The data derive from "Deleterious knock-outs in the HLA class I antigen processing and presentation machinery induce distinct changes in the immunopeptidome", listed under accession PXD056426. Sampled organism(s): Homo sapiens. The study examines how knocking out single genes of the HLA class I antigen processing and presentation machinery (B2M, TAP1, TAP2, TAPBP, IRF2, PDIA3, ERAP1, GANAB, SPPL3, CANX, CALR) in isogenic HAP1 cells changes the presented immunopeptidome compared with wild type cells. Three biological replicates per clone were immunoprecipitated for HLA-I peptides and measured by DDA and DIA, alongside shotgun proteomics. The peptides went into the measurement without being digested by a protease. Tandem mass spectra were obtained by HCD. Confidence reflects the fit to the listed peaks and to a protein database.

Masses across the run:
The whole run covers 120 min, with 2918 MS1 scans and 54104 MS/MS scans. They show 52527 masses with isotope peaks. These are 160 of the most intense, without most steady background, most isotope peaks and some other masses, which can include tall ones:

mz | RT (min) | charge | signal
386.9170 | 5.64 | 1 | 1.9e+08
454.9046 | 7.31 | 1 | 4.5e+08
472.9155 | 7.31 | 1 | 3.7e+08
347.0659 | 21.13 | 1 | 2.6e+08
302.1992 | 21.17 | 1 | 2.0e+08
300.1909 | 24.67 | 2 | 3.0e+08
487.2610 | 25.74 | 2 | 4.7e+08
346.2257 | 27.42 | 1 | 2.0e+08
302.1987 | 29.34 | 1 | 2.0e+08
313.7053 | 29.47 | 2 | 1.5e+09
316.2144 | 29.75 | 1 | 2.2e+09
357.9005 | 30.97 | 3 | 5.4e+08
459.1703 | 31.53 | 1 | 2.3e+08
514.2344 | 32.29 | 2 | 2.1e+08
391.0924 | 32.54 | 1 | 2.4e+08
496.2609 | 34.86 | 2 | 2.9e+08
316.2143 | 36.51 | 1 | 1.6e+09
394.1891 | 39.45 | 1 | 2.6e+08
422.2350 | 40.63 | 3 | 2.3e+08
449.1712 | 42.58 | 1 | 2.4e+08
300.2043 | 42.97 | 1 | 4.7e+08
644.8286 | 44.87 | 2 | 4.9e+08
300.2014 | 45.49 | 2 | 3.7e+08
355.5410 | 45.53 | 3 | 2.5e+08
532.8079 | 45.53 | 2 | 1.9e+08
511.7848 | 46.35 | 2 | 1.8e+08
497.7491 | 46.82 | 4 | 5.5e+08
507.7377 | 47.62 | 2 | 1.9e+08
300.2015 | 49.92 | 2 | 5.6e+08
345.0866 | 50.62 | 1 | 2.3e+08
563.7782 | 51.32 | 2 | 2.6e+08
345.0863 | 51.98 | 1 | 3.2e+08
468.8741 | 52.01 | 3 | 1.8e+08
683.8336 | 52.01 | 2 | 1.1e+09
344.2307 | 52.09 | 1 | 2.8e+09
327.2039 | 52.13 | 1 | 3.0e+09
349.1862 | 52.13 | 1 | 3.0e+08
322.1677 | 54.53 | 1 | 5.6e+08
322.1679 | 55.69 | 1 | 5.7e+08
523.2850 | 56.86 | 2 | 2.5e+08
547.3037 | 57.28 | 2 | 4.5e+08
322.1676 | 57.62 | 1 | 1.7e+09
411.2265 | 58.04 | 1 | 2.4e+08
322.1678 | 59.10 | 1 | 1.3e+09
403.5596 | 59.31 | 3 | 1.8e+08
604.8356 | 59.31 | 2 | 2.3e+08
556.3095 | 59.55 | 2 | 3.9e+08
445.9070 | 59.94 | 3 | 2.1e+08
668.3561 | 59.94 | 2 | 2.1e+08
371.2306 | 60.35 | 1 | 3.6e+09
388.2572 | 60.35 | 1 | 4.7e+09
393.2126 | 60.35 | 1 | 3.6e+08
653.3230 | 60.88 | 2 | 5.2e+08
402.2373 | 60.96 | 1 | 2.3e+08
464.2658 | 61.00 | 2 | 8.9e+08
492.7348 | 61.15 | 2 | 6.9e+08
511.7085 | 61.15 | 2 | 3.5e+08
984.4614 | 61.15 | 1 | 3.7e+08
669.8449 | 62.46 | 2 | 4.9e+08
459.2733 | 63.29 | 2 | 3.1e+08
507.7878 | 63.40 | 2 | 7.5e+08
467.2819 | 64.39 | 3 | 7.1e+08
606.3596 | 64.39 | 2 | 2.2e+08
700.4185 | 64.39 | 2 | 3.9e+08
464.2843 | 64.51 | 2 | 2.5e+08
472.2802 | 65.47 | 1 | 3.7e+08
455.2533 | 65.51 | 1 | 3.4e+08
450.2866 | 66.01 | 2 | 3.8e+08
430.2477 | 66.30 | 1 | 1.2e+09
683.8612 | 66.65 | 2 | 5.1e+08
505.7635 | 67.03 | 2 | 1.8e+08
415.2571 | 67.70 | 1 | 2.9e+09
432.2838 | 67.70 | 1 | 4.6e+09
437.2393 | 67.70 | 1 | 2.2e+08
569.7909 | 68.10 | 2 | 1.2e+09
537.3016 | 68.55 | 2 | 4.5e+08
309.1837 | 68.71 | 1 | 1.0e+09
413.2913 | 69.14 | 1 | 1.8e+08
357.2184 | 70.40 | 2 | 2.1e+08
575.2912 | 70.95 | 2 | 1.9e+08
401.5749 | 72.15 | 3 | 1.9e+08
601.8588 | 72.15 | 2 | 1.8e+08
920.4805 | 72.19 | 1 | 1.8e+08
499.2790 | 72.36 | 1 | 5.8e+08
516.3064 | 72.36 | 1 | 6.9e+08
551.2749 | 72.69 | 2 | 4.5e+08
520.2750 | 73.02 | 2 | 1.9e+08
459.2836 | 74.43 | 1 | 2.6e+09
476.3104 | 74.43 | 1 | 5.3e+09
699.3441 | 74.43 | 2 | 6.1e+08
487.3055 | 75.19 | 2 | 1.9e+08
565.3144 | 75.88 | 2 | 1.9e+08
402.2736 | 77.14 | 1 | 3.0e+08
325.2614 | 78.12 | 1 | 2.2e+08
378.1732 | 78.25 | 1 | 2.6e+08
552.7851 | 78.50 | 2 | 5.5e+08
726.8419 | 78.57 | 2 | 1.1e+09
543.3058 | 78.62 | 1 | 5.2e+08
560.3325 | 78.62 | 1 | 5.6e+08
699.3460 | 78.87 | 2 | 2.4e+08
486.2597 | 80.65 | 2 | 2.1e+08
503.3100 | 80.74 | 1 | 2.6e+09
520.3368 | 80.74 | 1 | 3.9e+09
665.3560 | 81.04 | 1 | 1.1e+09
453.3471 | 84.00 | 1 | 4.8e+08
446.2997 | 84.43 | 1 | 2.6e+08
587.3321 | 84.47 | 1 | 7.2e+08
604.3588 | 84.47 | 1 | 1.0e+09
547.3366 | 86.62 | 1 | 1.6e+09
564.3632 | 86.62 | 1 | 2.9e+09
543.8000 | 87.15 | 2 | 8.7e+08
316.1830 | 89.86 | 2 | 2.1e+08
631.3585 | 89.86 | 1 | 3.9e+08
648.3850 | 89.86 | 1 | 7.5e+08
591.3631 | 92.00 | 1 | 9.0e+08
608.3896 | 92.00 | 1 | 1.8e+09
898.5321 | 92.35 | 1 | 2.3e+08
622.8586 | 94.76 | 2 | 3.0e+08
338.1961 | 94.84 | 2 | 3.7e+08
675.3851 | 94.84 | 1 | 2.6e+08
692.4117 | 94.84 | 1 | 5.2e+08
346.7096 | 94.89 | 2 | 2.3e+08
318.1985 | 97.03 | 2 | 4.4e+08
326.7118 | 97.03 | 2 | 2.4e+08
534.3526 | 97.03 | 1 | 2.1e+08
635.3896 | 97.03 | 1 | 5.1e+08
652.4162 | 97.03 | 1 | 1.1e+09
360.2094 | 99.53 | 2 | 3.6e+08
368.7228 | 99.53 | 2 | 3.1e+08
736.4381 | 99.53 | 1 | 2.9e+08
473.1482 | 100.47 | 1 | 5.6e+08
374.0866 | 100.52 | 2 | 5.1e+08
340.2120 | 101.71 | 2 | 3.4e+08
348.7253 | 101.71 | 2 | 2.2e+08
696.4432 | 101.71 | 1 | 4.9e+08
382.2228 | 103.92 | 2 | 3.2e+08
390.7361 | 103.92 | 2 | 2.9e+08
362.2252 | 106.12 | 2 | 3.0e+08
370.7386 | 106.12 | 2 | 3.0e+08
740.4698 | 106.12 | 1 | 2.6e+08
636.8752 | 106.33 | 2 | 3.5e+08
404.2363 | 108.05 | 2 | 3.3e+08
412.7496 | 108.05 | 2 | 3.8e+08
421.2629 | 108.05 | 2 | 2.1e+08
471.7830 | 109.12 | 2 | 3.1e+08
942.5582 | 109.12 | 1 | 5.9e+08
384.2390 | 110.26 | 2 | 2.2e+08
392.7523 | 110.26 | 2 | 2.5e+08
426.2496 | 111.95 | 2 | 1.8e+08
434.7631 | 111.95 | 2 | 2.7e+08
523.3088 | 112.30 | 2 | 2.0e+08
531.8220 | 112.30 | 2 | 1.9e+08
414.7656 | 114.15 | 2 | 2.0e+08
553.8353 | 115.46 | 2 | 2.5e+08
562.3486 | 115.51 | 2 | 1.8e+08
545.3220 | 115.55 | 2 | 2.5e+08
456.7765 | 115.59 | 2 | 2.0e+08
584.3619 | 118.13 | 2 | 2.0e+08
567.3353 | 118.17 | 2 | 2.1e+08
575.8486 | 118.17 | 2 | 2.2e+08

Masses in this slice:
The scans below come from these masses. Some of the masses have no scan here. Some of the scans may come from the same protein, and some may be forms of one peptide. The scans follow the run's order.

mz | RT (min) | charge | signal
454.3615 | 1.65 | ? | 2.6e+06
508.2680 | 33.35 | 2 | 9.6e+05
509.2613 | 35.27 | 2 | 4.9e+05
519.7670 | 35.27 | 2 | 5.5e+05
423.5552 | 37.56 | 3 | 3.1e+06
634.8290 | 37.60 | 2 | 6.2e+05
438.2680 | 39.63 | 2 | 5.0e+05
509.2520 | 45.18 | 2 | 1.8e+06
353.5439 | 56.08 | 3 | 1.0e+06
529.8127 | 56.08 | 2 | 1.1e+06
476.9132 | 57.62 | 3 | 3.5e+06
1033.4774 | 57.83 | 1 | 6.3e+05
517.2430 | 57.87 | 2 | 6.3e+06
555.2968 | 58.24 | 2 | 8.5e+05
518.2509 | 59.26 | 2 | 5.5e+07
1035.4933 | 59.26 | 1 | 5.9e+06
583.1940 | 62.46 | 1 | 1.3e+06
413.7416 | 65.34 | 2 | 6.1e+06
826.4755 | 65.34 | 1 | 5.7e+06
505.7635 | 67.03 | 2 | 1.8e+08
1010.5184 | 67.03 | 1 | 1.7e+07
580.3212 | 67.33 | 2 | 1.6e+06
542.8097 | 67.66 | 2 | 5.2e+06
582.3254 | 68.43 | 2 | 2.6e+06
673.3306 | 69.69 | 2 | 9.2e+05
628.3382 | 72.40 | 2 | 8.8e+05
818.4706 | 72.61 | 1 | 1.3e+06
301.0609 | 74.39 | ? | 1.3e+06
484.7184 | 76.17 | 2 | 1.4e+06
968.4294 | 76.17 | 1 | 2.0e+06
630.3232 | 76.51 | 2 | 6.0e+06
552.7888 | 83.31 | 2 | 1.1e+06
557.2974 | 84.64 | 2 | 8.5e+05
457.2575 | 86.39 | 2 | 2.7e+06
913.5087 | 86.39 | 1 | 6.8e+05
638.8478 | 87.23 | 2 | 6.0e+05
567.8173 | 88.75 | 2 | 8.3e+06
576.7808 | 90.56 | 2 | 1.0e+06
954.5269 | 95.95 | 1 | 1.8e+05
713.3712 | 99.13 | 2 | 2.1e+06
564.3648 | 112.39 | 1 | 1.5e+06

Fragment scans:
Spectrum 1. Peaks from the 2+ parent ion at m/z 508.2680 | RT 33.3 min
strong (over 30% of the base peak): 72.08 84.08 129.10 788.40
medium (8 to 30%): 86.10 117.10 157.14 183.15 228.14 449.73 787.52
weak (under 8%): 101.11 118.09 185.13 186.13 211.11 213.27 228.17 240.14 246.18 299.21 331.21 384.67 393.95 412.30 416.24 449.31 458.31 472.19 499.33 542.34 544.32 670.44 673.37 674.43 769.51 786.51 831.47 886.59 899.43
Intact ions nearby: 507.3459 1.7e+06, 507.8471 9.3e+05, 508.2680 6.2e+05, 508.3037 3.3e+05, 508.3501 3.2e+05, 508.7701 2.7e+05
Fragment assignments: 118.09 = y1, 331.21 = y3, 544.32 = y5, 673.37 = y6, 788.40 = y7, 228.14 = b2, 449.73 = b8^2, 899.43 = y8-NH3, 211.11 = b2-NH3, 72.08 = Imm-V
Match: VQDENVRGV (very high)
From: Phosphatidylglycerophosphatase and protein-tyrosine phosphatase 1 (PTPMT1, Q8WUK0)

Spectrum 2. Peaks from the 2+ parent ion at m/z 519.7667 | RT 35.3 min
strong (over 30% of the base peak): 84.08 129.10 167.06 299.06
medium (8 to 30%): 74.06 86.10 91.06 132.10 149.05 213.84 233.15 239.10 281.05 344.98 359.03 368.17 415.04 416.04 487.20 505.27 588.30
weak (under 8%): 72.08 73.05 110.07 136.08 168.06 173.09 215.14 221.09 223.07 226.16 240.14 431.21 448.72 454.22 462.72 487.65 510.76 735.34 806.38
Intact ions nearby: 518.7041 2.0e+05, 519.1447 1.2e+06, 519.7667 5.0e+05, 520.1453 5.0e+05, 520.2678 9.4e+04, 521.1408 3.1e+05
Fragment assignments: 132.10 = y1, 233.15 = y2, 588.30 = b6, 735.34 = b7, 368.17 = b7^2, 806.38 = b8, 454.22 = b9^2, 215.14 = y2-H2O, 240.14 = b2-H2O, 510.76 = precursor-H2O^2, 74.06 = Imm-T, 84.08 = Imm-K-NH3, 86.10 = Imm-L/I
Match: KETASAM(ox)ATL (high)
From: Lysine-specific demethylase 5B (KDM5B, Q9UGL1)

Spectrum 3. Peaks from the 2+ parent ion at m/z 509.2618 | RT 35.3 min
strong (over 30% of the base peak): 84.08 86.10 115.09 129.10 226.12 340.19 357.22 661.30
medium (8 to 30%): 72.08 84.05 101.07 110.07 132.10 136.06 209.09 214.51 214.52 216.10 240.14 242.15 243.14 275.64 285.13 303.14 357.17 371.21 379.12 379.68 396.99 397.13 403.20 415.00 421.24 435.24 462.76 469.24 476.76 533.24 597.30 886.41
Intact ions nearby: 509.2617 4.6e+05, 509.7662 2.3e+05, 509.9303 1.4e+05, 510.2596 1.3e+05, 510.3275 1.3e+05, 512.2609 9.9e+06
Fragment assignments: 132.10 = y1, 357.22 = y3, 533.24 = b5, 661.30 = b6, 379.68 = b7^2, 886.41 = b8, 242.15 = y2-H2O, 243.14 = y2-NH3, 340.19 = y3-NH3, 240.14 = b2-H2O, 469.24 = b5-CH4SO, 597.30 = b6-CH4SO, 84.05 = Imm-E-H2O, 84.08 = Imm-K-NH3, 86.10 = Imm-L/I, 101.07 = Imm-Q
Match: KEAGM(ox)QPQL (very high)
From: Hypoxia up-regulated protein 1 (HYOU1, Q9Y4L1)

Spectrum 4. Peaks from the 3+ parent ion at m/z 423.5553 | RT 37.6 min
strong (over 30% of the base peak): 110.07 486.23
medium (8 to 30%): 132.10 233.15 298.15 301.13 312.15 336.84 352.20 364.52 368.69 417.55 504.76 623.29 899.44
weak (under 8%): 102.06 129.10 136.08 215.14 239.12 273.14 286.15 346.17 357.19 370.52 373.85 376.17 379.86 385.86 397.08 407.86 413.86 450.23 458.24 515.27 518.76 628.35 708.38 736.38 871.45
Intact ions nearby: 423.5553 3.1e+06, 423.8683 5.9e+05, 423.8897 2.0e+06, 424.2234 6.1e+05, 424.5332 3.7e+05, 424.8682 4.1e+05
Fragment assignments: 132.10 = y1, 233.15 = y2, 286.15 = b2, 357.19 = b3, 486.23 = b4, 623.29 = b5, 312.15 = b5^2, 736.38 = b6, 368.69 = b6^2, 899.44 = b7, 450.23 = b7^2, 518.76 = b8^2, 215.14 = y2-H2O, 352.20 = y3-H2O, 515.27 = y4-H2O, 628.35 = y5-H2O, 458.24 = a4, 708.38 = a6, 871.45 = a7, 417.55 = precursor-H2O^3, 239.12 = internal HT, 273.14 = internal YH-CO, 301.13 = internal YH, 102.06 = Imm-E, 110.07 = Imm-H, 136.08 = Imm-Y
Match: REAEHLYHTL (very high)
From: CLIP-associating protein 1 (CLASP1, Q7Z460)

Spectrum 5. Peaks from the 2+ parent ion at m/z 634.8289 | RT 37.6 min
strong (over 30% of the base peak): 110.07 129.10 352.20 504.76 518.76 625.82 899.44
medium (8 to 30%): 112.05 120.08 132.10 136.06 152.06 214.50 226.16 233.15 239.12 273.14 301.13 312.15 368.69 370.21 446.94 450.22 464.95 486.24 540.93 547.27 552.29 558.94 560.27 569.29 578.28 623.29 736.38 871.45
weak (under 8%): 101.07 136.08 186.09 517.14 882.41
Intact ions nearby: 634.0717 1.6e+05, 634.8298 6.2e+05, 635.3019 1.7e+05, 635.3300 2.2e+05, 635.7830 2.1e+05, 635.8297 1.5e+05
The same neutral mass as scan 4, at another charge and at about the same time. Recurring here: scan 4's b5^2, b6, b6^2, b7, b7^2, b8^2, y1 and y2.
Fragment assignments: 132.10 = y1, 233.15 = y2, 370.21 = y3, 486.24 = b4, 623.29 = b5, 312.15 = b5^2, 736.38 = b6, 368.69 = b6^2, 899.44 = b7, 450.22 = b7^2, 518.76 = b8^2, 569.29 = b9^2, 352.20 = y3-H2O, 882.41 = b7-NH3, 560.27 = b9-H2O^2, 871.45 = a7, 625.82 = precursor-H2O^2, 239.12 = internal HT, 273.14 = internal YH-CO, 301.13 = internal YH, 110.07 = Imm-H, 136.08 = Imm-Y
Match: REAEHLYHTL (very high)
From: CLIP-associating protein 1 (CLASP1, Q7Z460)

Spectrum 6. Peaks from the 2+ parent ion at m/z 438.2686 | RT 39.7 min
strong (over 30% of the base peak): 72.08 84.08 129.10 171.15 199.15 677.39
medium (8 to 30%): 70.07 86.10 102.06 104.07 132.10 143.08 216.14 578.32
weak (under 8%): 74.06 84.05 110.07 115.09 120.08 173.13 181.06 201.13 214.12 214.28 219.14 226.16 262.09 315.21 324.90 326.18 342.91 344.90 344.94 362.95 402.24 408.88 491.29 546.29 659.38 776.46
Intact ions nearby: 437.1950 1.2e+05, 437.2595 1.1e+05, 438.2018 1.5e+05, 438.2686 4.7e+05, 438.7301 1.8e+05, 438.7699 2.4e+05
Fragment assignments: 132.10 = y1, 219.14 = y2, 491.29 = y5, 578.32 = y6, 677.39 = y7, 776.46 = y8, 199.15 = b2, 201.13 = y2-H2O, 659.38 = y7-H2O, 171.15 = a2, 216.14 = internal SK, 315.21 = internal VSK, 402.24 = internal VSKS, 72.08 = Imm-V, 84.08 = Imm-K-NH3, 86.10 = Imm-L/I
Match: VVVSKSGSL (very high)
From: Nucleolar and coiled-body phosphoprotein 1 (NOLC1, Q14978)

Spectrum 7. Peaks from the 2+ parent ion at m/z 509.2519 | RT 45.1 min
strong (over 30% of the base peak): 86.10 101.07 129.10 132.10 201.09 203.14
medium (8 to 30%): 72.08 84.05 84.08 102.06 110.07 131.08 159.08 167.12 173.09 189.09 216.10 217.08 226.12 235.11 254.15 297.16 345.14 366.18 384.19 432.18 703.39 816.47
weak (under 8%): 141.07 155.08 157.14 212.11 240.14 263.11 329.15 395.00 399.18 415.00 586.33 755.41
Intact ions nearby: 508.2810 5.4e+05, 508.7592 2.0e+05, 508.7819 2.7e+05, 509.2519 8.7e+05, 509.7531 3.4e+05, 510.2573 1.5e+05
Fragment assignments: 132.10 = y1, 203.14 = y2, 586.33 = y6, 217.08 = b2, 345.14 = b3, 432.18 = b4, 189.09 = a2, 297.16 = internal PQA, 384.19 = internal SPQA, 84.05 = Imm-E-H2O, 86.10 = Imm-L/I, 101.07 = Imm-Q, 102.06 = Imm-E
Match: SEQSPQASAL (very high)
From: Fanconi anemia group D2 protein (FANCD2, Q9BXW9)

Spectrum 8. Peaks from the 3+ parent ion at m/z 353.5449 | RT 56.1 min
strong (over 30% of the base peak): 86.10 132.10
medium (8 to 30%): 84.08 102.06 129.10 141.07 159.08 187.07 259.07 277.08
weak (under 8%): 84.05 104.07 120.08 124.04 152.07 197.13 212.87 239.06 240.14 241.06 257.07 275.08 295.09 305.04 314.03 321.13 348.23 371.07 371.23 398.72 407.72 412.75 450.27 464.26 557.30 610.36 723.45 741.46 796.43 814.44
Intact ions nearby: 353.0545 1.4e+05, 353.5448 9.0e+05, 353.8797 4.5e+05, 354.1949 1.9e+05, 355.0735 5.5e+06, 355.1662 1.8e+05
Fragment assignments: 132.10 = y1, 187.07 = b2, 557.30 = b5, 814.44 = b7, 407.72 = b7^2, 464.26 = b8^2, 796.43 = b7-H2O, 398.72 = b7-H2O^2, 159.08 = a2, 371.23 = internal EKL, 84.05 = Imm-E-H2O, 84.08 = Imm-K-NH3, 86.10 = Imm-L/I, 102.06 = Imm-E
Match: GEEKLKEIL (high)
From: Tyrosine--tRNA ligase, cytoplasmic (YARS1, P54577)

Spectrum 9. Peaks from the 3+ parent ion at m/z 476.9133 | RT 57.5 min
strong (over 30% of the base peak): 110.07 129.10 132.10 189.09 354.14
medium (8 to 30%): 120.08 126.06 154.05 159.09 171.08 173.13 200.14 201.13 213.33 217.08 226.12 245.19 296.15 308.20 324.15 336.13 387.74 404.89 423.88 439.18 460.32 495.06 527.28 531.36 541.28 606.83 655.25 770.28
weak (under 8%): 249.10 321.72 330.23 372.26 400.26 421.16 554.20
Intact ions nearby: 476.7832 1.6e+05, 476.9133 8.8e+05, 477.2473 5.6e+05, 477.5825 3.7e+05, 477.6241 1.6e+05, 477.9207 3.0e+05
Fragment assignments: 132.10 = y1, 245.19 = y2, 460.32 = y4, 531.36 = y5, 330.23 = y6^2, 387.74 = y7^2, 606.83 = y10^2, 404.89 = y10^3, 217.08 = b2, 354.14 = b3, 655.25 = b5, 770.28 = b6, 321.72 = y6-NH3^2, 336.13 = b3-H2O, 189.09 = a2, 173.13 = internal SL-CO, 200.14 = internal KA, 201.13 = internal SL, 296.15 = internal HW-CO, 324.15 = internal HW, 400.26 = internal AKSL, 439.18 = internal HWD, 554.20 = internal HWDD, 110.07 = Imm-H, 159.09 = Imm-W
Match: SEHWDDKAKSLL (very high)
From: Lysine-specific demethylase 5B (KDM5B, Q9UGL1)

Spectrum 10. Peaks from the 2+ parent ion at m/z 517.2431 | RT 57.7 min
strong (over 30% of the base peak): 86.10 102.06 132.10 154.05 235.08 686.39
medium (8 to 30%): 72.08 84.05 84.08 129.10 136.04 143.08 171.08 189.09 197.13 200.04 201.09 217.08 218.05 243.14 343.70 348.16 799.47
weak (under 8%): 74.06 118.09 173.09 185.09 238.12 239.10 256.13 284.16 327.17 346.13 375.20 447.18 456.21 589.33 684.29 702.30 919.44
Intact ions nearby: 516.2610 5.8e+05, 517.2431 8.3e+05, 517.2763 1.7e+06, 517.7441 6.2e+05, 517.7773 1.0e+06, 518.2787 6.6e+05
Fragment assignments: 132.10 = y1, 217.08 = b2, 346.13 = b3, 447.18 = b4, 702.30 = b7, 243.14 = y2-H2O, 684.29 = b7-H2O, 189.09 = a2, 238.12 = internal PSA-H2O, 256.13 = internal PSA, 327.17 = internal PSAA, 456.21 = internal PSAAE, 74.06 = Imm-T, 84.05 = Imm-E-H2O, 86.10 = Imm-L/I, 102.06 = Imm-E
Match: SEETPSAAEL (very high)
From: Lysine-specific demethylase 5B (KDM5B, Q9UGL1)

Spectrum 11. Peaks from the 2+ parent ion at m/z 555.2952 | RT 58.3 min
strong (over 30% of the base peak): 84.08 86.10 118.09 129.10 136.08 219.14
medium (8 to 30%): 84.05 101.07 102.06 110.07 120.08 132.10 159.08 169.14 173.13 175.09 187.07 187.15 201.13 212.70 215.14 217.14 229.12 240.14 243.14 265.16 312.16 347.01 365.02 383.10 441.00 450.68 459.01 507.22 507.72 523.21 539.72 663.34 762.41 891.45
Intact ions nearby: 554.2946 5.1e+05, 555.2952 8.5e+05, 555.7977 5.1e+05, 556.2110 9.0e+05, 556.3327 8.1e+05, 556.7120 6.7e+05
Fragment assignments: 118.09 = y1, 219.14 = y2, 663.34 = b5, 762.41 = b6, 891.45 = b7, 201.13 = y2-H2O, 240.14 = b2-H2O, 84.05 = Imm-E-H2O, 84.08 = Imm-K-NH3, 86.10 = Imm-L/I, 102.06 = Imm-E, 136.08 = Imm-Y
Match: KEIEYVETV (very high)
From: BAR/IMD domain-containing adapter protein 2-like 1 (BAIAP2L1, Q9UHR4)

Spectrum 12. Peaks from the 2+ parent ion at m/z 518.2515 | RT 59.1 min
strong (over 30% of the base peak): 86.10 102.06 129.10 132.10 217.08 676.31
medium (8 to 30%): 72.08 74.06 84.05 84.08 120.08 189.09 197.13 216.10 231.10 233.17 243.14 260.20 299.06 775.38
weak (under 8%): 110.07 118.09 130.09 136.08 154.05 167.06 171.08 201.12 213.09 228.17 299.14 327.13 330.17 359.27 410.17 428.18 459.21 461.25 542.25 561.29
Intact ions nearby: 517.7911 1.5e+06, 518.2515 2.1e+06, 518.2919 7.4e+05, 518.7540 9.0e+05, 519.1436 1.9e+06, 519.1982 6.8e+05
Fragment assignments: 132.10 = y1, 217.08 = b2, 330.17 = b3, 459.21 = b4, 243.14 = y2-H2O, 542.25 = b5-H2O, 189.09 = a2, 74.06 = Imm-T, 84.05 = Imm-E-H2O, 86.10 = Imm-L/I, 102.06 = Imm-E
Match: SEIETNTEL (very high)
From: Zinc finger protein 318 (ZNF318, Q5VUA4)

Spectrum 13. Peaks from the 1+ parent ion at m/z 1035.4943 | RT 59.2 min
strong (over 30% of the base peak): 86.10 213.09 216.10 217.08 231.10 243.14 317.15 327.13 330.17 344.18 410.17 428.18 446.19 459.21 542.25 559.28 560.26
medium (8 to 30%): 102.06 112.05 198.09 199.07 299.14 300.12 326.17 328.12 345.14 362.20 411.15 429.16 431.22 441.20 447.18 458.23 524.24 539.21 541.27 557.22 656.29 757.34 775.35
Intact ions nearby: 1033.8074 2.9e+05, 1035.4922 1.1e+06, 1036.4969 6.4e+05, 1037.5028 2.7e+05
Same neutral mass as scan 12, at another charge and at about the same time. The peaks in common include scan 12's b2, b3 and b4.
Fragment assignments: 362.20 = y3, 217.08 = b2, 330.17 = b3, 459.21 = b4, 560.26 = b5, 775.35 = b7, 243.14 = y2-H2O, 344.18 = y3-H2O, 458.23 = y4-H2O, 559.28 = y5-H2O, 441.20 = b4-H2O, 542.25 = b5-H2O, 656.29 = b6-H2O, 757.34 = b7-H2O, 431.22 = a4, 198.09 = internal TN-H2O, 213.09 = internal ET-H2O, 216.10 = internal TN, 231.10 = internal ET, 299.14 = internal TNT-H2O, 317.15 = internal TNT, 327.13 = internal ETN-H2O, 345.14 = internal ETN, 446.19 = internal ETNT, 86.10 = Imm-L/I, 102.06 = Imm-E
Match: SEIETNTEL (very high)
From: Zinc finger protein 318 (ZNF318, Q5VUA4)

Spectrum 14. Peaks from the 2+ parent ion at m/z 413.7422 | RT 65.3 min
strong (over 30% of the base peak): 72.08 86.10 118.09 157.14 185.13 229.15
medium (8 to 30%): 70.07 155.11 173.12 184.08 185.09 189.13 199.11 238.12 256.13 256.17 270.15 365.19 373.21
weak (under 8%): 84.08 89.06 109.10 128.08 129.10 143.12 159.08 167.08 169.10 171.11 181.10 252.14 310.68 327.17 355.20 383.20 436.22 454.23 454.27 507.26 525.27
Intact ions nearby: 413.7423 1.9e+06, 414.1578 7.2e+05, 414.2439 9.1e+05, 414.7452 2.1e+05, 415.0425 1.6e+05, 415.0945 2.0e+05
Fragment assignments: 118.09 = y1, 189.13 = y2, 373.21 = y4, 185.13 = b2, 256.17 = b3, 454.27 = b5, 171.11 = y2-H2O, 355.20 = y4-H2O, 157.14 = a2, 159.08 = internal SA, 167.08 = internal PS-H2O, 169.10 = internal AP, 181.10 = internal PT-H2O, 185.09 = internal PS, 199.11 = internal PT, 238.12 = internal PSA-H2O, 252.14 = internal APT-H2O, 256.13 = internal PSA, 270.15 = internal APT, 383.20 = internal PTPS, 454.23 = internal PTPSA, 70.07 = Imm-P, 72.08 = Imm-V, 86.10 = Imm-L/I
Match: ALAPTPSAV (very high)
From: Inactive phospholipase C-like protein 2 (PLCL2, Q9UPR0)

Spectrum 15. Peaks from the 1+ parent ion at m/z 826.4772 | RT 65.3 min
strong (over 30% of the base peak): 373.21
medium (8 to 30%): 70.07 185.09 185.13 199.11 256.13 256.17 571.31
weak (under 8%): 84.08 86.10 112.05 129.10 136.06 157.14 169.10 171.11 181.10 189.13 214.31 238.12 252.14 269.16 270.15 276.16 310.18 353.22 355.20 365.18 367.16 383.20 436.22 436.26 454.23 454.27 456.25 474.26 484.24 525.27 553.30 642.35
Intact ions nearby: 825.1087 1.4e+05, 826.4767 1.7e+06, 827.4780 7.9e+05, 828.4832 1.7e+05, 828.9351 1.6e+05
Same neutral mass as scan 14, at another charge and at about the same time. Recurring here: that scan's b2, b3, b5, y2 and y4.
Fragment assignments: 189.13 = y2, 276.16 = y3, 373.21 = y4, 474.26 = y5, 571.31 = y6, 642.35 = y7, 185.13 = b2, 256.17 = b3, 353.22 = b4, 454.27 = b5, 171.11 = y2-H2O, 355.20 = y4-H2O, 456.25 = y5-H2O, 553.30 = y6-H2O, 436.26 = b5-H2O, 157.14 = a2, 169.10 = internal AP, 181.10 = internal PT-H2O, 185.09 = internal PS, 199.11 = internal PT, 238.12 = internal PSA-H2O, 252.14 = internal APT-H2O, 256.13 = internal PSA, 270.15 = internal APT, 383.20 = internal PTPS, 454.23 = internal PTPSA, 70.07 = Imm-P, 86.10 = Imm-L/I
Match: ALAPTPSAV (very high)
From: Inactive phospholipase C-like protein 2 (PLCL2, Q9UPR0)

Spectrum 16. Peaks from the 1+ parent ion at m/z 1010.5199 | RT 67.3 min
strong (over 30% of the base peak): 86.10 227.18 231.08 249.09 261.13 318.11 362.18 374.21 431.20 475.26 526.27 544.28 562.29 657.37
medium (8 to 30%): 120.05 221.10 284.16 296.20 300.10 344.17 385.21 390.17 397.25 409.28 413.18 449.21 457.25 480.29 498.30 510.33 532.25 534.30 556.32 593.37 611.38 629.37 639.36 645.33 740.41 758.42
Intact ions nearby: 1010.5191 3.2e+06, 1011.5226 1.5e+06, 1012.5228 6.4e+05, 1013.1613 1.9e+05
Fragment assignments: 227.18 = b2, 374.21 = b3, 475.26 = b4, 562.29 = b5, 457.25 = b4-H2O, 498.30 = b5-CH4SO, 544.28 = b5-H2O, 611.38 = b6-CH4SO, 657.37 = b6-H2O, 758.42 = b7-H2O, 534.30 = a5, 344.17 = internal LM(ox)T-H2O, 362.18 = internal LM(ox)T, 449.21 = internal LM(ox)TS, 86.10 = Imm-L/I
Match: LLM(ox)TSLTES (very high)
From: Leucine-rich repeat neuronal protein 1 (LRRN1, Q6UXK5)

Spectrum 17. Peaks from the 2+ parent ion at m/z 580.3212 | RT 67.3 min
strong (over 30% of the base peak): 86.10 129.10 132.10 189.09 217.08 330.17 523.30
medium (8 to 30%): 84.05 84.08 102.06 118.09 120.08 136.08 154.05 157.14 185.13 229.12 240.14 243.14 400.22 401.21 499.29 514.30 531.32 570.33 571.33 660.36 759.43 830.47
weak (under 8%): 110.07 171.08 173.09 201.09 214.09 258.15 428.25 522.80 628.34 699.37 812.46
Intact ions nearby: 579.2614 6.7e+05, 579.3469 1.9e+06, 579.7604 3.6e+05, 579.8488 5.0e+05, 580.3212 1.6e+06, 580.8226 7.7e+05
Fragment assignments: 132.10 = y1, 531.32 = y5, 660.36 = y6, 759.43 = y7, 830.47 = y8, 217.08 = b2, 330.17 = b3, 401.21 = b4, 243.14 = y2-H2O, 812.46 = y8-H2O, 189.09 = a2, 157.14 = internal LA-CO, 173.09 = internal AE-CO, 185.13 = internal LA, 201.09 = internal AE, 229.12 = internal VE, 240.14 = internal EK-H2O, 258.15 = internal EK, 400.22 = internal EKAA, 428.25 = internal AVEK, 84.05 = Imm-E-H2O, 84.08 = Imm-K-NH3, 86.10 = Imm-L/I, 102.06 = Imm-E
Match: SELAVEKAAEL (very high)
From: WD repeat and HMG-box DNA-binding protein 1 (WDHD1, O75717)

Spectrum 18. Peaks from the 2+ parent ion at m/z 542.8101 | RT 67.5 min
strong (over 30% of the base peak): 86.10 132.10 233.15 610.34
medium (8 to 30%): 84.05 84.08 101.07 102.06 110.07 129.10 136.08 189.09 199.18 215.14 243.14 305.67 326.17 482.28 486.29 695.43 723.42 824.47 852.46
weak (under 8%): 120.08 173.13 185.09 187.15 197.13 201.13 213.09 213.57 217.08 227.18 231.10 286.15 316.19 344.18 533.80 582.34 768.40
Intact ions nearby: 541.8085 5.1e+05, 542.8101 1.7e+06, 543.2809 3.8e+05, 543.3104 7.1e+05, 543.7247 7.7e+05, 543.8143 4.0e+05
Fragment assignments: 132.10 = y1, 233.15 = y2, 286.15 = b2, 482.28 = b4, 610.34 = b5, 305.67 = b5^2, 723.42 = b6, 852.46 = b7, 215.14 = y2-H2O, 344.18 = y3-H2O, 582.34 = a5, 695.43 = a6, 824.47 = a7, 533.80 = precursor-H2O^2, 197.13 = internal PV, 213.09 = internal ET-H2O, 231.10 = internal ET, 243.14 = internal LE, 326.17 = internal EPV, 84.05 = Imm-E-H2O, 86.10 = Imm-L/I, 101.07 = Imm-Q, 102.06 = Imm-E
Match: REPVQLETL (very high)
From: Small nuclear ribonucleoprotein Sm D1 (SNRPD1, P62314)

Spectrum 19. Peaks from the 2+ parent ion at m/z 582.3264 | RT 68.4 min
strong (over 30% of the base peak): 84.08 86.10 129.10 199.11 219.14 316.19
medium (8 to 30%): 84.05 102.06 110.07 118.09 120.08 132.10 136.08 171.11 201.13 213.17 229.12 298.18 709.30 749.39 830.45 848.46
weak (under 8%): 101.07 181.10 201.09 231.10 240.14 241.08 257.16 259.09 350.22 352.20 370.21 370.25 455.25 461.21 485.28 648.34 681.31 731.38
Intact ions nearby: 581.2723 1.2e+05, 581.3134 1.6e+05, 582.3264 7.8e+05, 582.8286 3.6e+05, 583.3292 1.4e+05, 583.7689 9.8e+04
Fragment assignments: 118.09 = y1, 219.14 = y2, 316.19 = y3, 257.16 = b2, 370.25 = b3, 485.28 = b4, 648.34 = b5, 749.39 = b6, 848.46 = b7, 201.13 = y2-H2O, 298.18 = y3-H2O, 240.14 = b2-NH3, 731.38 = b6-H2O, 830.45 = b7-H2O, 171.11 = internal PT-CO, 181.10 = internal PT-H2O, 199.11 = internal PT, 229.12 = internal ID, 84.05 = Imm-Q-NH3, 84.08 = Imm-K-NH3, 86.10 = Imm-L/I, 101.07 = Imm-Q, 136.08 = Imm-Y
Match: KQIDYTVPTV (very high)
From: Transmembrane protein 106B (TMEM106B, Q9NUM4)

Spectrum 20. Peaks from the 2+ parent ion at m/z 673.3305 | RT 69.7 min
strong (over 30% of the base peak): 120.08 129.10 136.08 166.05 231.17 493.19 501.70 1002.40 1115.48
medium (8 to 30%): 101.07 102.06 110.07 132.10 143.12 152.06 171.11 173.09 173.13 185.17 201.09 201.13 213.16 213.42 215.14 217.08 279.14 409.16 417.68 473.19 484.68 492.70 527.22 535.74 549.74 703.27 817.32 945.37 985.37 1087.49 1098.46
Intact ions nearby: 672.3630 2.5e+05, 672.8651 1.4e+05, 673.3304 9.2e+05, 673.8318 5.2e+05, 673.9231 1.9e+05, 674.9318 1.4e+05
Fragment assignments: 132.10 = y1, 231.17 = y2, 703.27 = b6, 817.32 = b7, 409.16 = b7^2, 945.37 = b8, 473.19 = b8^2, 1002.40 = b9, 501.70 = b9^2, 1115.48 = b10, 213.16 = y2-H2O, 985.37 = b9-NH3, 492.70 = b9-H2O^2, 493.19 = b9-NH3^2, 1098.46 = b10-NH3, 549.74 = b10-NH3^2, 1087.49 = a10, 143.12 = internal GL-CO, 171.11 = internal GL, 217.08 = internal TD, 101.07 = Imm-Q, 102.06 = Imm-E, 110.07 = Imm-H, 136.08 = Imm-Y
Match: GEHTDYNQGLVL (very high)
From: Galactokinase (GALK1, P51570)

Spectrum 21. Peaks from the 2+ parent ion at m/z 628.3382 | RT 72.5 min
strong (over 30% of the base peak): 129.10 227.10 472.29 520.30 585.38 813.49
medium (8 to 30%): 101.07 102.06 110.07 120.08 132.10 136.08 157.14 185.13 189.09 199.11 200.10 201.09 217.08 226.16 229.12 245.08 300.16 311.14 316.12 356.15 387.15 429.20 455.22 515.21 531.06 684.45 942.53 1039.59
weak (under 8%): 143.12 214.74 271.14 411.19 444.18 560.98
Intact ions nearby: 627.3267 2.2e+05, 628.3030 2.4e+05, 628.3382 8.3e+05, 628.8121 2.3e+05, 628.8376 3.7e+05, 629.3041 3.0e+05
Fragment assignments: 132.10 = y1, 472.29 = y4, 585.38 = y5, 684.45 = y6, 813.49 = y7, 942.53 = y8, 1039.59 = y9, 520.30 = y9^2, 217.08 = b2, 189.09 = a2, 356.15 = internal EPE, 455.22 = internal PEEV, 102.06 = Imm-E
Match: SEPEEVIPSRL (very high)
From: Tyrosine--tRNA ligase, cytoplasmic (YARS1, P54577)

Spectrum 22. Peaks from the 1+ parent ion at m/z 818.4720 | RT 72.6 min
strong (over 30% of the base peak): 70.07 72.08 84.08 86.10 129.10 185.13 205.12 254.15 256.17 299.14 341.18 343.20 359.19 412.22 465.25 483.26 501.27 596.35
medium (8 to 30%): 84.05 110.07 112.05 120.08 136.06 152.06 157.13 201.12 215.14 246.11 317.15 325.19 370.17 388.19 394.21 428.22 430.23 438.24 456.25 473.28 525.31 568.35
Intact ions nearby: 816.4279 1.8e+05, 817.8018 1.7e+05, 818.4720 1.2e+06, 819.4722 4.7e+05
Fragment assignments: 205.12 = y2, 185.13 = b2, 256.17 = b3, 343.20 = b4, 501.27 = b6, 325.19 = b4-H2O, 483.26 = b6-H2O, 596.35 = b7-H2O, 157.13 = a2, 473.28 = a6, 246.11 = internal SGT, 317.15 = internal ASGT, 359.19 = internal SGTL, 72.08 = Imm-V, 86.10 = Imm-L/I
Match: ALASGTLSV (very high)
From: ADAMTS-like protein 1 (ADAMTSL1, Q8N6G6)

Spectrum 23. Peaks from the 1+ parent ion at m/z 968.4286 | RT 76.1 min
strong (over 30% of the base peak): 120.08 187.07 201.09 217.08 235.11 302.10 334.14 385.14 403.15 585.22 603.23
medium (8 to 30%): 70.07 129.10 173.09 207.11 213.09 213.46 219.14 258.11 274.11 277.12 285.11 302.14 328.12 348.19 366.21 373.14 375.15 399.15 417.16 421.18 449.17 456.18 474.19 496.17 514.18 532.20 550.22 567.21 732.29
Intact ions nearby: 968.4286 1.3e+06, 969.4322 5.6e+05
Fragment assignments: 219.14 = y2, 366.21 = y3, 201.09 = b2, 302.14 = b3, 417.16 = b4, 474.19 = b5, 603.23 = b6, 348.19 = y3-H2O, 399.15 = b4-H2O, 456.18 = b5-H2O, 585.22 = b6-H2O, 732.29 = b7-H2O, 173.09 = a2, 187.07 = internal GE, 207.11 = internal FS-CO, 217.08 = internal TD, 235.11 = internal FS, 274.11 = internal TDG, 277.12 = internal EF, 302.10 = internal DGE, 334.14 = internal GEF, 403.15 = internal ETDG, 421.18 = internal GEFS, 449.17 = internal DGEF, 120.08 = Imm-F
Match: AETDGEFSL (very high)
From: RNA helicase aquarius (AQR, O60306)

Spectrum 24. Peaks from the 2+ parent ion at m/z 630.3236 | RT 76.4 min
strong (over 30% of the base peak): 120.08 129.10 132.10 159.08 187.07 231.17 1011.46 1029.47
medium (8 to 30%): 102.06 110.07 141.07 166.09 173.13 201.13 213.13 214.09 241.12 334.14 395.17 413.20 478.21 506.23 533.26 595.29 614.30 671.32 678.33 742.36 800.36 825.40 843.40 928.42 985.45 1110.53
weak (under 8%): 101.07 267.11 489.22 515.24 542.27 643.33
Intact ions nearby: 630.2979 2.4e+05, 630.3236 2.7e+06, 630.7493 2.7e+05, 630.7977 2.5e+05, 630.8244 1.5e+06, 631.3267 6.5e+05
Fragment assignments: 132.10 = y1, 231.17 = y2, 187.07 = b2, 334.14 = b3, 671.32 = b6, 800.36 = b7, 928.42 = b8, 1029.47 = b9, 515.24 = b9^2, 1011.46 = b9-H2O, 506.23 = b9-H2O^2, 1110.53 = b10-H2O, 159.08 = a2, 643.33 = a6, 173.13 = internal SL-CO, 201.13 = internal SL, 267.11 = internal HE, 395.17 = internal HEQ, 101.07 = Imm-Q, 102.06 = Imm-E, 110.07 = Imm-H, 120.08 = Imm-F
Match: GEFSLHEQTVL (very high)
From: RNA helicase aquarius (AQR, O60306)

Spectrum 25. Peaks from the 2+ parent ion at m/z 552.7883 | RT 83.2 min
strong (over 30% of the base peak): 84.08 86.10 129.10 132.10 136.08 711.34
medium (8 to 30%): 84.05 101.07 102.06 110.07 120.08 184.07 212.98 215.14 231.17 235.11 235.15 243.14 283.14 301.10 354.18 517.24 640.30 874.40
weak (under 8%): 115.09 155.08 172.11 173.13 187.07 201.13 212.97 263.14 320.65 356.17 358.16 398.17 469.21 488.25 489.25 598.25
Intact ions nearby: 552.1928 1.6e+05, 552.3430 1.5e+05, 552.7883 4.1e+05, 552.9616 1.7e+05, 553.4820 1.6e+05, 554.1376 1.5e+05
Fragment assignments: 132.10 = y1, 231.17 = y2, 243.14 = b2, 358.16 = b3, 640.30 = b6, 711.34 = b7, 874.40 = b8, 215.14 = a2, 155.08 = internal PG, 235.11 = internal AY, 235.15 = internal YV-CO, 263.14 = internal YV, 283.14 = internal PGQ, 354.18 = internal PGQA, 398.17 = internal DPGQ, 517.24 = internal PGQAY, 84.05 = Imm-E-H2O, 86.10 = Imm-L/I, 101.07 = Imm-Q, 102.06 = Imm-E, 136.08 = Imm-Y
Match: IEDPGQAYVL (very high)
From: Tyrosine-protein phosphatase non-receptor type 13 (PTPN13, Q12923)

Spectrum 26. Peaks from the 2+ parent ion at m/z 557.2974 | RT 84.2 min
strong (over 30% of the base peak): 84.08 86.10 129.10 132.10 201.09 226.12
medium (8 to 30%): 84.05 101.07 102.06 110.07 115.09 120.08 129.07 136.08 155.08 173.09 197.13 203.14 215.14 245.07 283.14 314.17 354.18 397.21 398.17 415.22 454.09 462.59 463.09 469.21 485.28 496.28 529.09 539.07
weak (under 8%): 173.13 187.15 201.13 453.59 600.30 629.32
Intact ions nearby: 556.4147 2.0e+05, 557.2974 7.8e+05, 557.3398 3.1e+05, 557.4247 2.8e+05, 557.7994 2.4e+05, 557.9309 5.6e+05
Fragment assignments: 132.10 = y1, 203.14 = y2, 485.28 = y5, 600.30 = y6, 201.09 = b2, 314.17 = b3, 415.22 = b4, 629.32 = b6, 397.21 = b4-H2O, 496.28 = b5-H2O, 173.09 = a2, 129.07 = internal GA, 173.13 = internal TV-CO, 187.15 = internal LT-CO, 197.13 = internal LT-H2O, 201.13 = internal TV, 215.14 = internal LT, 226.12 = internal PQ, 283.14 = internal PQG, 354.18 = internal PQGA, 398.17 = internal DPQG, 84.05 = Imm-E-H2O, 86.10 = Imm-L/I, 101.07 = Imm-Q, 102.06 = Imm-E
Match: AELTVDPQGAL (very high)
From: Importin-9 (IPO9, Q96P70)

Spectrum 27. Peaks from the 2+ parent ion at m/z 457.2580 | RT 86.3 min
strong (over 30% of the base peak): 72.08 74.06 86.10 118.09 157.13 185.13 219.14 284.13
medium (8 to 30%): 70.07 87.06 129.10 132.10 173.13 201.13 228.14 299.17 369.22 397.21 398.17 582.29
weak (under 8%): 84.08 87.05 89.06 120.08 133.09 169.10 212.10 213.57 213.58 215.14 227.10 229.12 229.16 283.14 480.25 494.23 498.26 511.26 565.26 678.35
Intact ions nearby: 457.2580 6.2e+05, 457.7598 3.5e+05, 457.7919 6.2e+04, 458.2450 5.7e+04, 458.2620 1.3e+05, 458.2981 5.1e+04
Fragment assignments: 118.09 = y1, 219.14 = y2, 185.13 = b2, 299.17 = b3, 582.29 = b6, 201.13 = y2-H2O, 565.26 = b6-NH3, 678.35 = b7-NH3, 157.13 = a2, 169.10 = internal PA, 212.10 = internal NP, 215.14 = internal IT, 228.14 = internal LN, 229.12 = internal DI, 283.14 = internal NPA, 284.13 = internal PAD, 397.21 = internal PADI, 398.17 = internal NPAD, 498.26 = internal PADIT, 70.07 = Imm-P, 72.08 = Imm-V, 74.06 = Imm-T, 86.10 = Imm-L/I, 87.06 = Imm-N
Match: ALNPADITV (very high)
From: Negative elongation factor C/D (NELFCD, Q8IXH7)

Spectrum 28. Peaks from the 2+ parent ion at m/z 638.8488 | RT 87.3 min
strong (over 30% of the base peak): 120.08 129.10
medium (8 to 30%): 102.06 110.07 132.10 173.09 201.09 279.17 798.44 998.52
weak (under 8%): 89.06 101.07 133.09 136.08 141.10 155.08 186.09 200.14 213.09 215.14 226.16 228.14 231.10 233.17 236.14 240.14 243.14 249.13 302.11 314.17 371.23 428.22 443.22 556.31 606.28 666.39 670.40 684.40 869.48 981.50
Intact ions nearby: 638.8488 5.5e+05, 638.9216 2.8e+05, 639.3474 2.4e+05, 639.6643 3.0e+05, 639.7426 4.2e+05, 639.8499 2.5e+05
Fragment assignments: 132.10 = y1, 279.17 = y2, 201.09 = b2, 314.17 = b3, 443.22 = b4, 684.40 = b6, 798.44 = b7, 869.48 = b8, 998.52 = b9, 666.39 = b6-H2O, 981.50 = b9-NH3, 173.09 = a2, 186.09 = internal NA, 200.14 = internal IN-CO, 215.14 = internal EL-CO, 228.14 = internal IN, 243.14 = internal EL, 371.23 = internal LEK, 428.22 = internal INAE, 102.06 = Imm-E, 120.08 = Imm-F
Match: AELEKINAEFL (very high)
From: Rab GTPase-binding effector protein 1 (RABEP1, Q15276)

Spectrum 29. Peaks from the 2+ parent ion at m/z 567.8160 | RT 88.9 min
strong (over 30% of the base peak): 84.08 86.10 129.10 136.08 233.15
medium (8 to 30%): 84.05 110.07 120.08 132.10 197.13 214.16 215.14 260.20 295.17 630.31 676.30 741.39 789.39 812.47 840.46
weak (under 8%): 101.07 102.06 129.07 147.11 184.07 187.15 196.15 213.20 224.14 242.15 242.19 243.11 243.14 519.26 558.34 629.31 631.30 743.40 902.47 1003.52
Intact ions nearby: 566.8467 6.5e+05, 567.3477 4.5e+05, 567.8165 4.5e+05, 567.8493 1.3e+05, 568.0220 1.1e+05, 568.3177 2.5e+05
Fragment assignments: 132.10 = y1, 233.15 = y2, 676.30 = b6, 789.39 = b7, 902.47 = b8, 1003.52 = b9, 215.14 = y2-H2O, 84.05 = Imm-E-H2O, 84.08 = Imm-K-NH3, 86.10 = Imm-L/I, 102.06 = Imm-E
Match: KEAMTDIITL (high)
From: Carnitine O-palmitoyltransferase 1, liver isoform (CPT1A, P50416)

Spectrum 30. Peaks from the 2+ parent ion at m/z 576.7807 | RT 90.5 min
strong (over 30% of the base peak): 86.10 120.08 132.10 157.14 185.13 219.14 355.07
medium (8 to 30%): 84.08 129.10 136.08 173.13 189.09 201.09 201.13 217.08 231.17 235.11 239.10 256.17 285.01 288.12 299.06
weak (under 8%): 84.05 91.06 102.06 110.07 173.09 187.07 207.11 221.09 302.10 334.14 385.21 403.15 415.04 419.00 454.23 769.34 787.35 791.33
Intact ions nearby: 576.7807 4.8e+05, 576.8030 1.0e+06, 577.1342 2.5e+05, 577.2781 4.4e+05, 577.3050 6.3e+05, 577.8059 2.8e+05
Against scan 23, this peptide measures about 184.13 Da heavier. Shared peaks include that scan's y2. Moved by the same mass: that scan's b2 to 385.21 (b4 here), b6 to 787.35 (b8 here).
Fragment assignments: 132.10 = y1, 219.14 = y2, 185.13 = b2, 256.17 = b3, 385.21 = b4, 787.35 = b8, 201.13 = y2-H2O, 769.34 = b8-H2O, 157.14 = a2, 173.09 = internal AE-CO, 187.07 = internal GE, 189.09 = internal TD-CO, 201.09 = internal AE, 207.11 = internal FS-CO, 217.08 = internal TD, 235.11 = internal FS, 302.10 = internal DGE, 334.14 = internal GEF, 403.15 = internal ETDG, 84.05 = Imm-E-H2O, 86.10 = Imm-L/I, 102.06 = Imm-E, 120.08 = Imm-F
Match: ALAETDGEFSL (very high)
From: RNA helicase aquarius (AQR, O60306)

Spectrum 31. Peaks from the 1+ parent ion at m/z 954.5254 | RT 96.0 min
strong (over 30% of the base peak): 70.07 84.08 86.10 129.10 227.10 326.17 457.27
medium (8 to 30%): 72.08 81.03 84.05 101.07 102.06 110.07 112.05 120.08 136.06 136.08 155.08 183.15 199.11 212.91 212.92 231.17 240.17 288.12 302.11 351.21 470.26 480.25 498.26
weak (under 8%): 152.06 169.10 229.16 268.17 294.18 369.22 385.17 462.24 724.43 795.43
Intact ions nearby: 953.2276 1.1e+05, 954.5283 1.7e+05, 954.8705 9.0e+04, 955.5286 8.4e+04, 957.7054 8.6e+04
Fragment assignments: 231.17 = y2, 457.27 = y4, 724.43 = y7, 288.12 = b3, 385.17 = b4, 498.26 = b5, 480.25 = b5-H2O, 470.26 = a5, 268.17 = internal GPI, 326.17 = internal PEV, 70.07 = Imm-P, 72.08 = Imm-V, 84.05 = Imm-E-H2O, 86.10 = Imm-L/I, 102.06 = Imm-E
Match: TEGPIPEVL (very high)
From: Cathepsin D (CTSD, P07339)

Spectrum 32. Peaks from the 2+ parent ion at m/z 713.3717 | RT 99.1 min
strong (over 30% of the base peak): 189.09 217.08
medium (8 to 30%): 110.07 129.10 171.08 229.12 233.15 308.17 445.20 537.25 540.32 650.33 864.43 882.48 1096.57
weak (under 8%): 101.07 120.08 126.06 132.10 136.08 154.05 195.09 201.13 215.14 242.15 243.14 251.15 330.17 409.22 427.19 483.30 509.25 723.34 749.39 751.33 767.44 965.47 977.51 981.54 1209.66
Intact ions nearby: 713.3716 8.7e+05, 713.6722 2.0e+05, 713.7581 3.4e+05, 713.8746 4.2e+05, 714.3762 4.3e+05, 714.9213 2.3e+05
Fragment assignments: 132.10 = y1, 233.15 = y2, 483.30 = y4, 540.32 = y5, 767.44 = y7, 882.48 = y8, 981.54 = y9, 1096.57 = y10, 1209.66 = y11, 217.08 = b2, 330.17 = b3, 445.20 = b4, 215.14 = y2-H2O, 427.19 = b4-H2O, 189.09 = a2, 195.09 = internal GH, 201.13 = internal ID-CO, 229.12 = internal ID, 243.14 = internal EI, 251.15 = internal HI, 308.17 = internal LGH, 409.22 = internal GHIT, 110.07 = Imm-H
Match: SEIDVDNLGHITL (very high)
From: Inactive phospholipase C-like protein 2 (PLCL2, Q9UPR0)

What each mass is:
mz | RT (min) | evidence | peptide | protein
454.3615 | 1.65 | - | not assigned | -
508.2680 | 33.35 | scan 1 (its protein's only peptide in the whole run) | VQDENVRGV | PTPMT1 (rests on one peptide)
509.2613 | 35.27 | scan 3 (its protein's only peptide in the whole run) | KEAGM(ox)QPQL | HYOU1 (rests on one peptide)
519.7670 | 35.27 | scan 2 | KETASAM(ox)ATL | KDM5B
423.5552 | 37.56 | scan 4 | REAEHLYHTL | CLASP1
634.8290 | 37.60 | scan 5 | REAEHLYHTL | CLASP1
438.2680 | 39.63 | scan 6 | VVVSKSGSL | NOLC1
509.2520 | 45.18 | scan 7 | SEQSPQASAL | FANCD2
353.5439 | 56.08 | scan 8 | GEEKLKEIL | YARS1
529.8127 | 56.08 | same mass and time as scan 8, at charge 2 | GEEKLKEIL | YARS1
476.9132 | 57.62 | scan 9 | SEHWDDKAKSLL | KDM5B
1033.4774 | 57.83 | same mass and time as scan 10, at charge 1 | SEETPSAAEL | KDM5B
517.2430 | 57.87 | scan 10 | SEETPSAAEL | KDM5B
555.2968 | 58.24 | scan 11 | KEIEYVETV | BAIAP2L1
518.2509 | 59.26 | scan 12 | SEIETNTEL | ZNF318
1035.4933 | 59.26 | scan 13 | SEIETNTEL | ZNF318
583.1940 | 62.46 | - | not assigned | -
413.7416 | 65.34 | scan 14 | ALAPTPSAV | PLCL2
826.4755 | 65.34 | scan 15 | ALAPTPSAV | PLCL2
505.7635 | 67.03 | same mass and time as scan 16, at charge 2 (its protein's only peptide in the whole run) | LLM(ox)TSLTES | LRRN1 (rests on one peptide)
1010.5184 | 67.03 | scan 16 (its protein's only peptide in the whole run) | LLM(ox)TSLTES | LRRN1 (rests on one peptide)
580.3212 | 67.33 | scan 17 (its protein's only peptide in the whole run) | SELAVEKAAEL | WDHD1 (rests on one peptide)
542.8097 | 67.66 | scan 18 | REPVQLETL | SNRPD1
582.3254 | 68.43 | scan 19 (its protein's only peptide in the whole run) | KQIDYTVPTV | TMEM106B (rests on one peptide)
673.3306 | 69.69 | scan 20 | GEHTDYNQGLVL | GALK1
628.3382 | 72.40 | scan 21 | SEPEEVIPSRL | YARS1
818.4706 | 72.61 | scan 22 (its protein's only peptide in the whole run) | ALASGTLSV | ADAMTSL1 (rests on one peptide)
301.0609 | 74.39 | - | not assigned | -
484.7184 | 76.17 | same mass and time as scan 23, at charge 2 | AETDGEFSL | AQR
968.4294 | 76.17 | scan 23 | AETDGEFSL | AQR
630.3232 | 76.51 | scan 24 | GEFSLHEQTVL | AQR
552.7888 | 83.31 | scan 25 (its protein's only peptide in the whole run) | IEDPGQAYVL | PTPN13 (rests on one peptide)
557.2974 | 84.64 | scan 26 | AELTVDPQGAL | IPO9
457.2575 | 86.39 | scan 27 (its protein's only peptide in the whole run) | ALNPADITV | NELFCD (rests on one peptide)
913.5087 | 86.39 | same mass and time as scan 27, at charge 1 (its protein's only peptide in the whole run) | ALNPADITV | NELFCD (rests on one peptide)
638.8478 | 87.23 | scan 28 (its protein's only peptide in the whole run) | AELEKINAEFL | RABEP1 (rests on one peptide)
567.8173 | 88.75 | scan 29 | KEAMTDIITL | CPT1A
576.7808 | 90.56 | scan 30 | ALAETDGEFSL | AQR
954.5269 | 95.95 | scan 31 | TEGPIPEVL | CTSD
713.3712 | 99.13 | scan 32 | SEIDVDNLGHITL | PLCL2
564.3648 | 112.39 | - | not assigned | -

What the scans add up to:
- Scans 2, 9 and 10: 3 peptides of Lysine-specific demethylase 5B (KDM5B, Q9UGL1). These scans cover residues 881-890, 968-979 and 1136-1145 of its 1544 residues.
- Scans 8 and 21: 2 peptides of Tyrosine--tRNA ligase, cytoplasmic (YARS1, P54577). These scans cover residues 23-31 and 358-368 of its 528 residues.
- Scans 14, 15 and 32: 2 peptides of Inactive phospholipase C-like protein 2 (PLCL2, Q9UPR0). These scans cover residues 80-88 and 277-289 of its 1127 residues.
- Scans 23, 24 and 30: 3 peptides of RNA helicase aquarius (AQR, O60306). These scans cover residues 130-146 of its 1485 residues.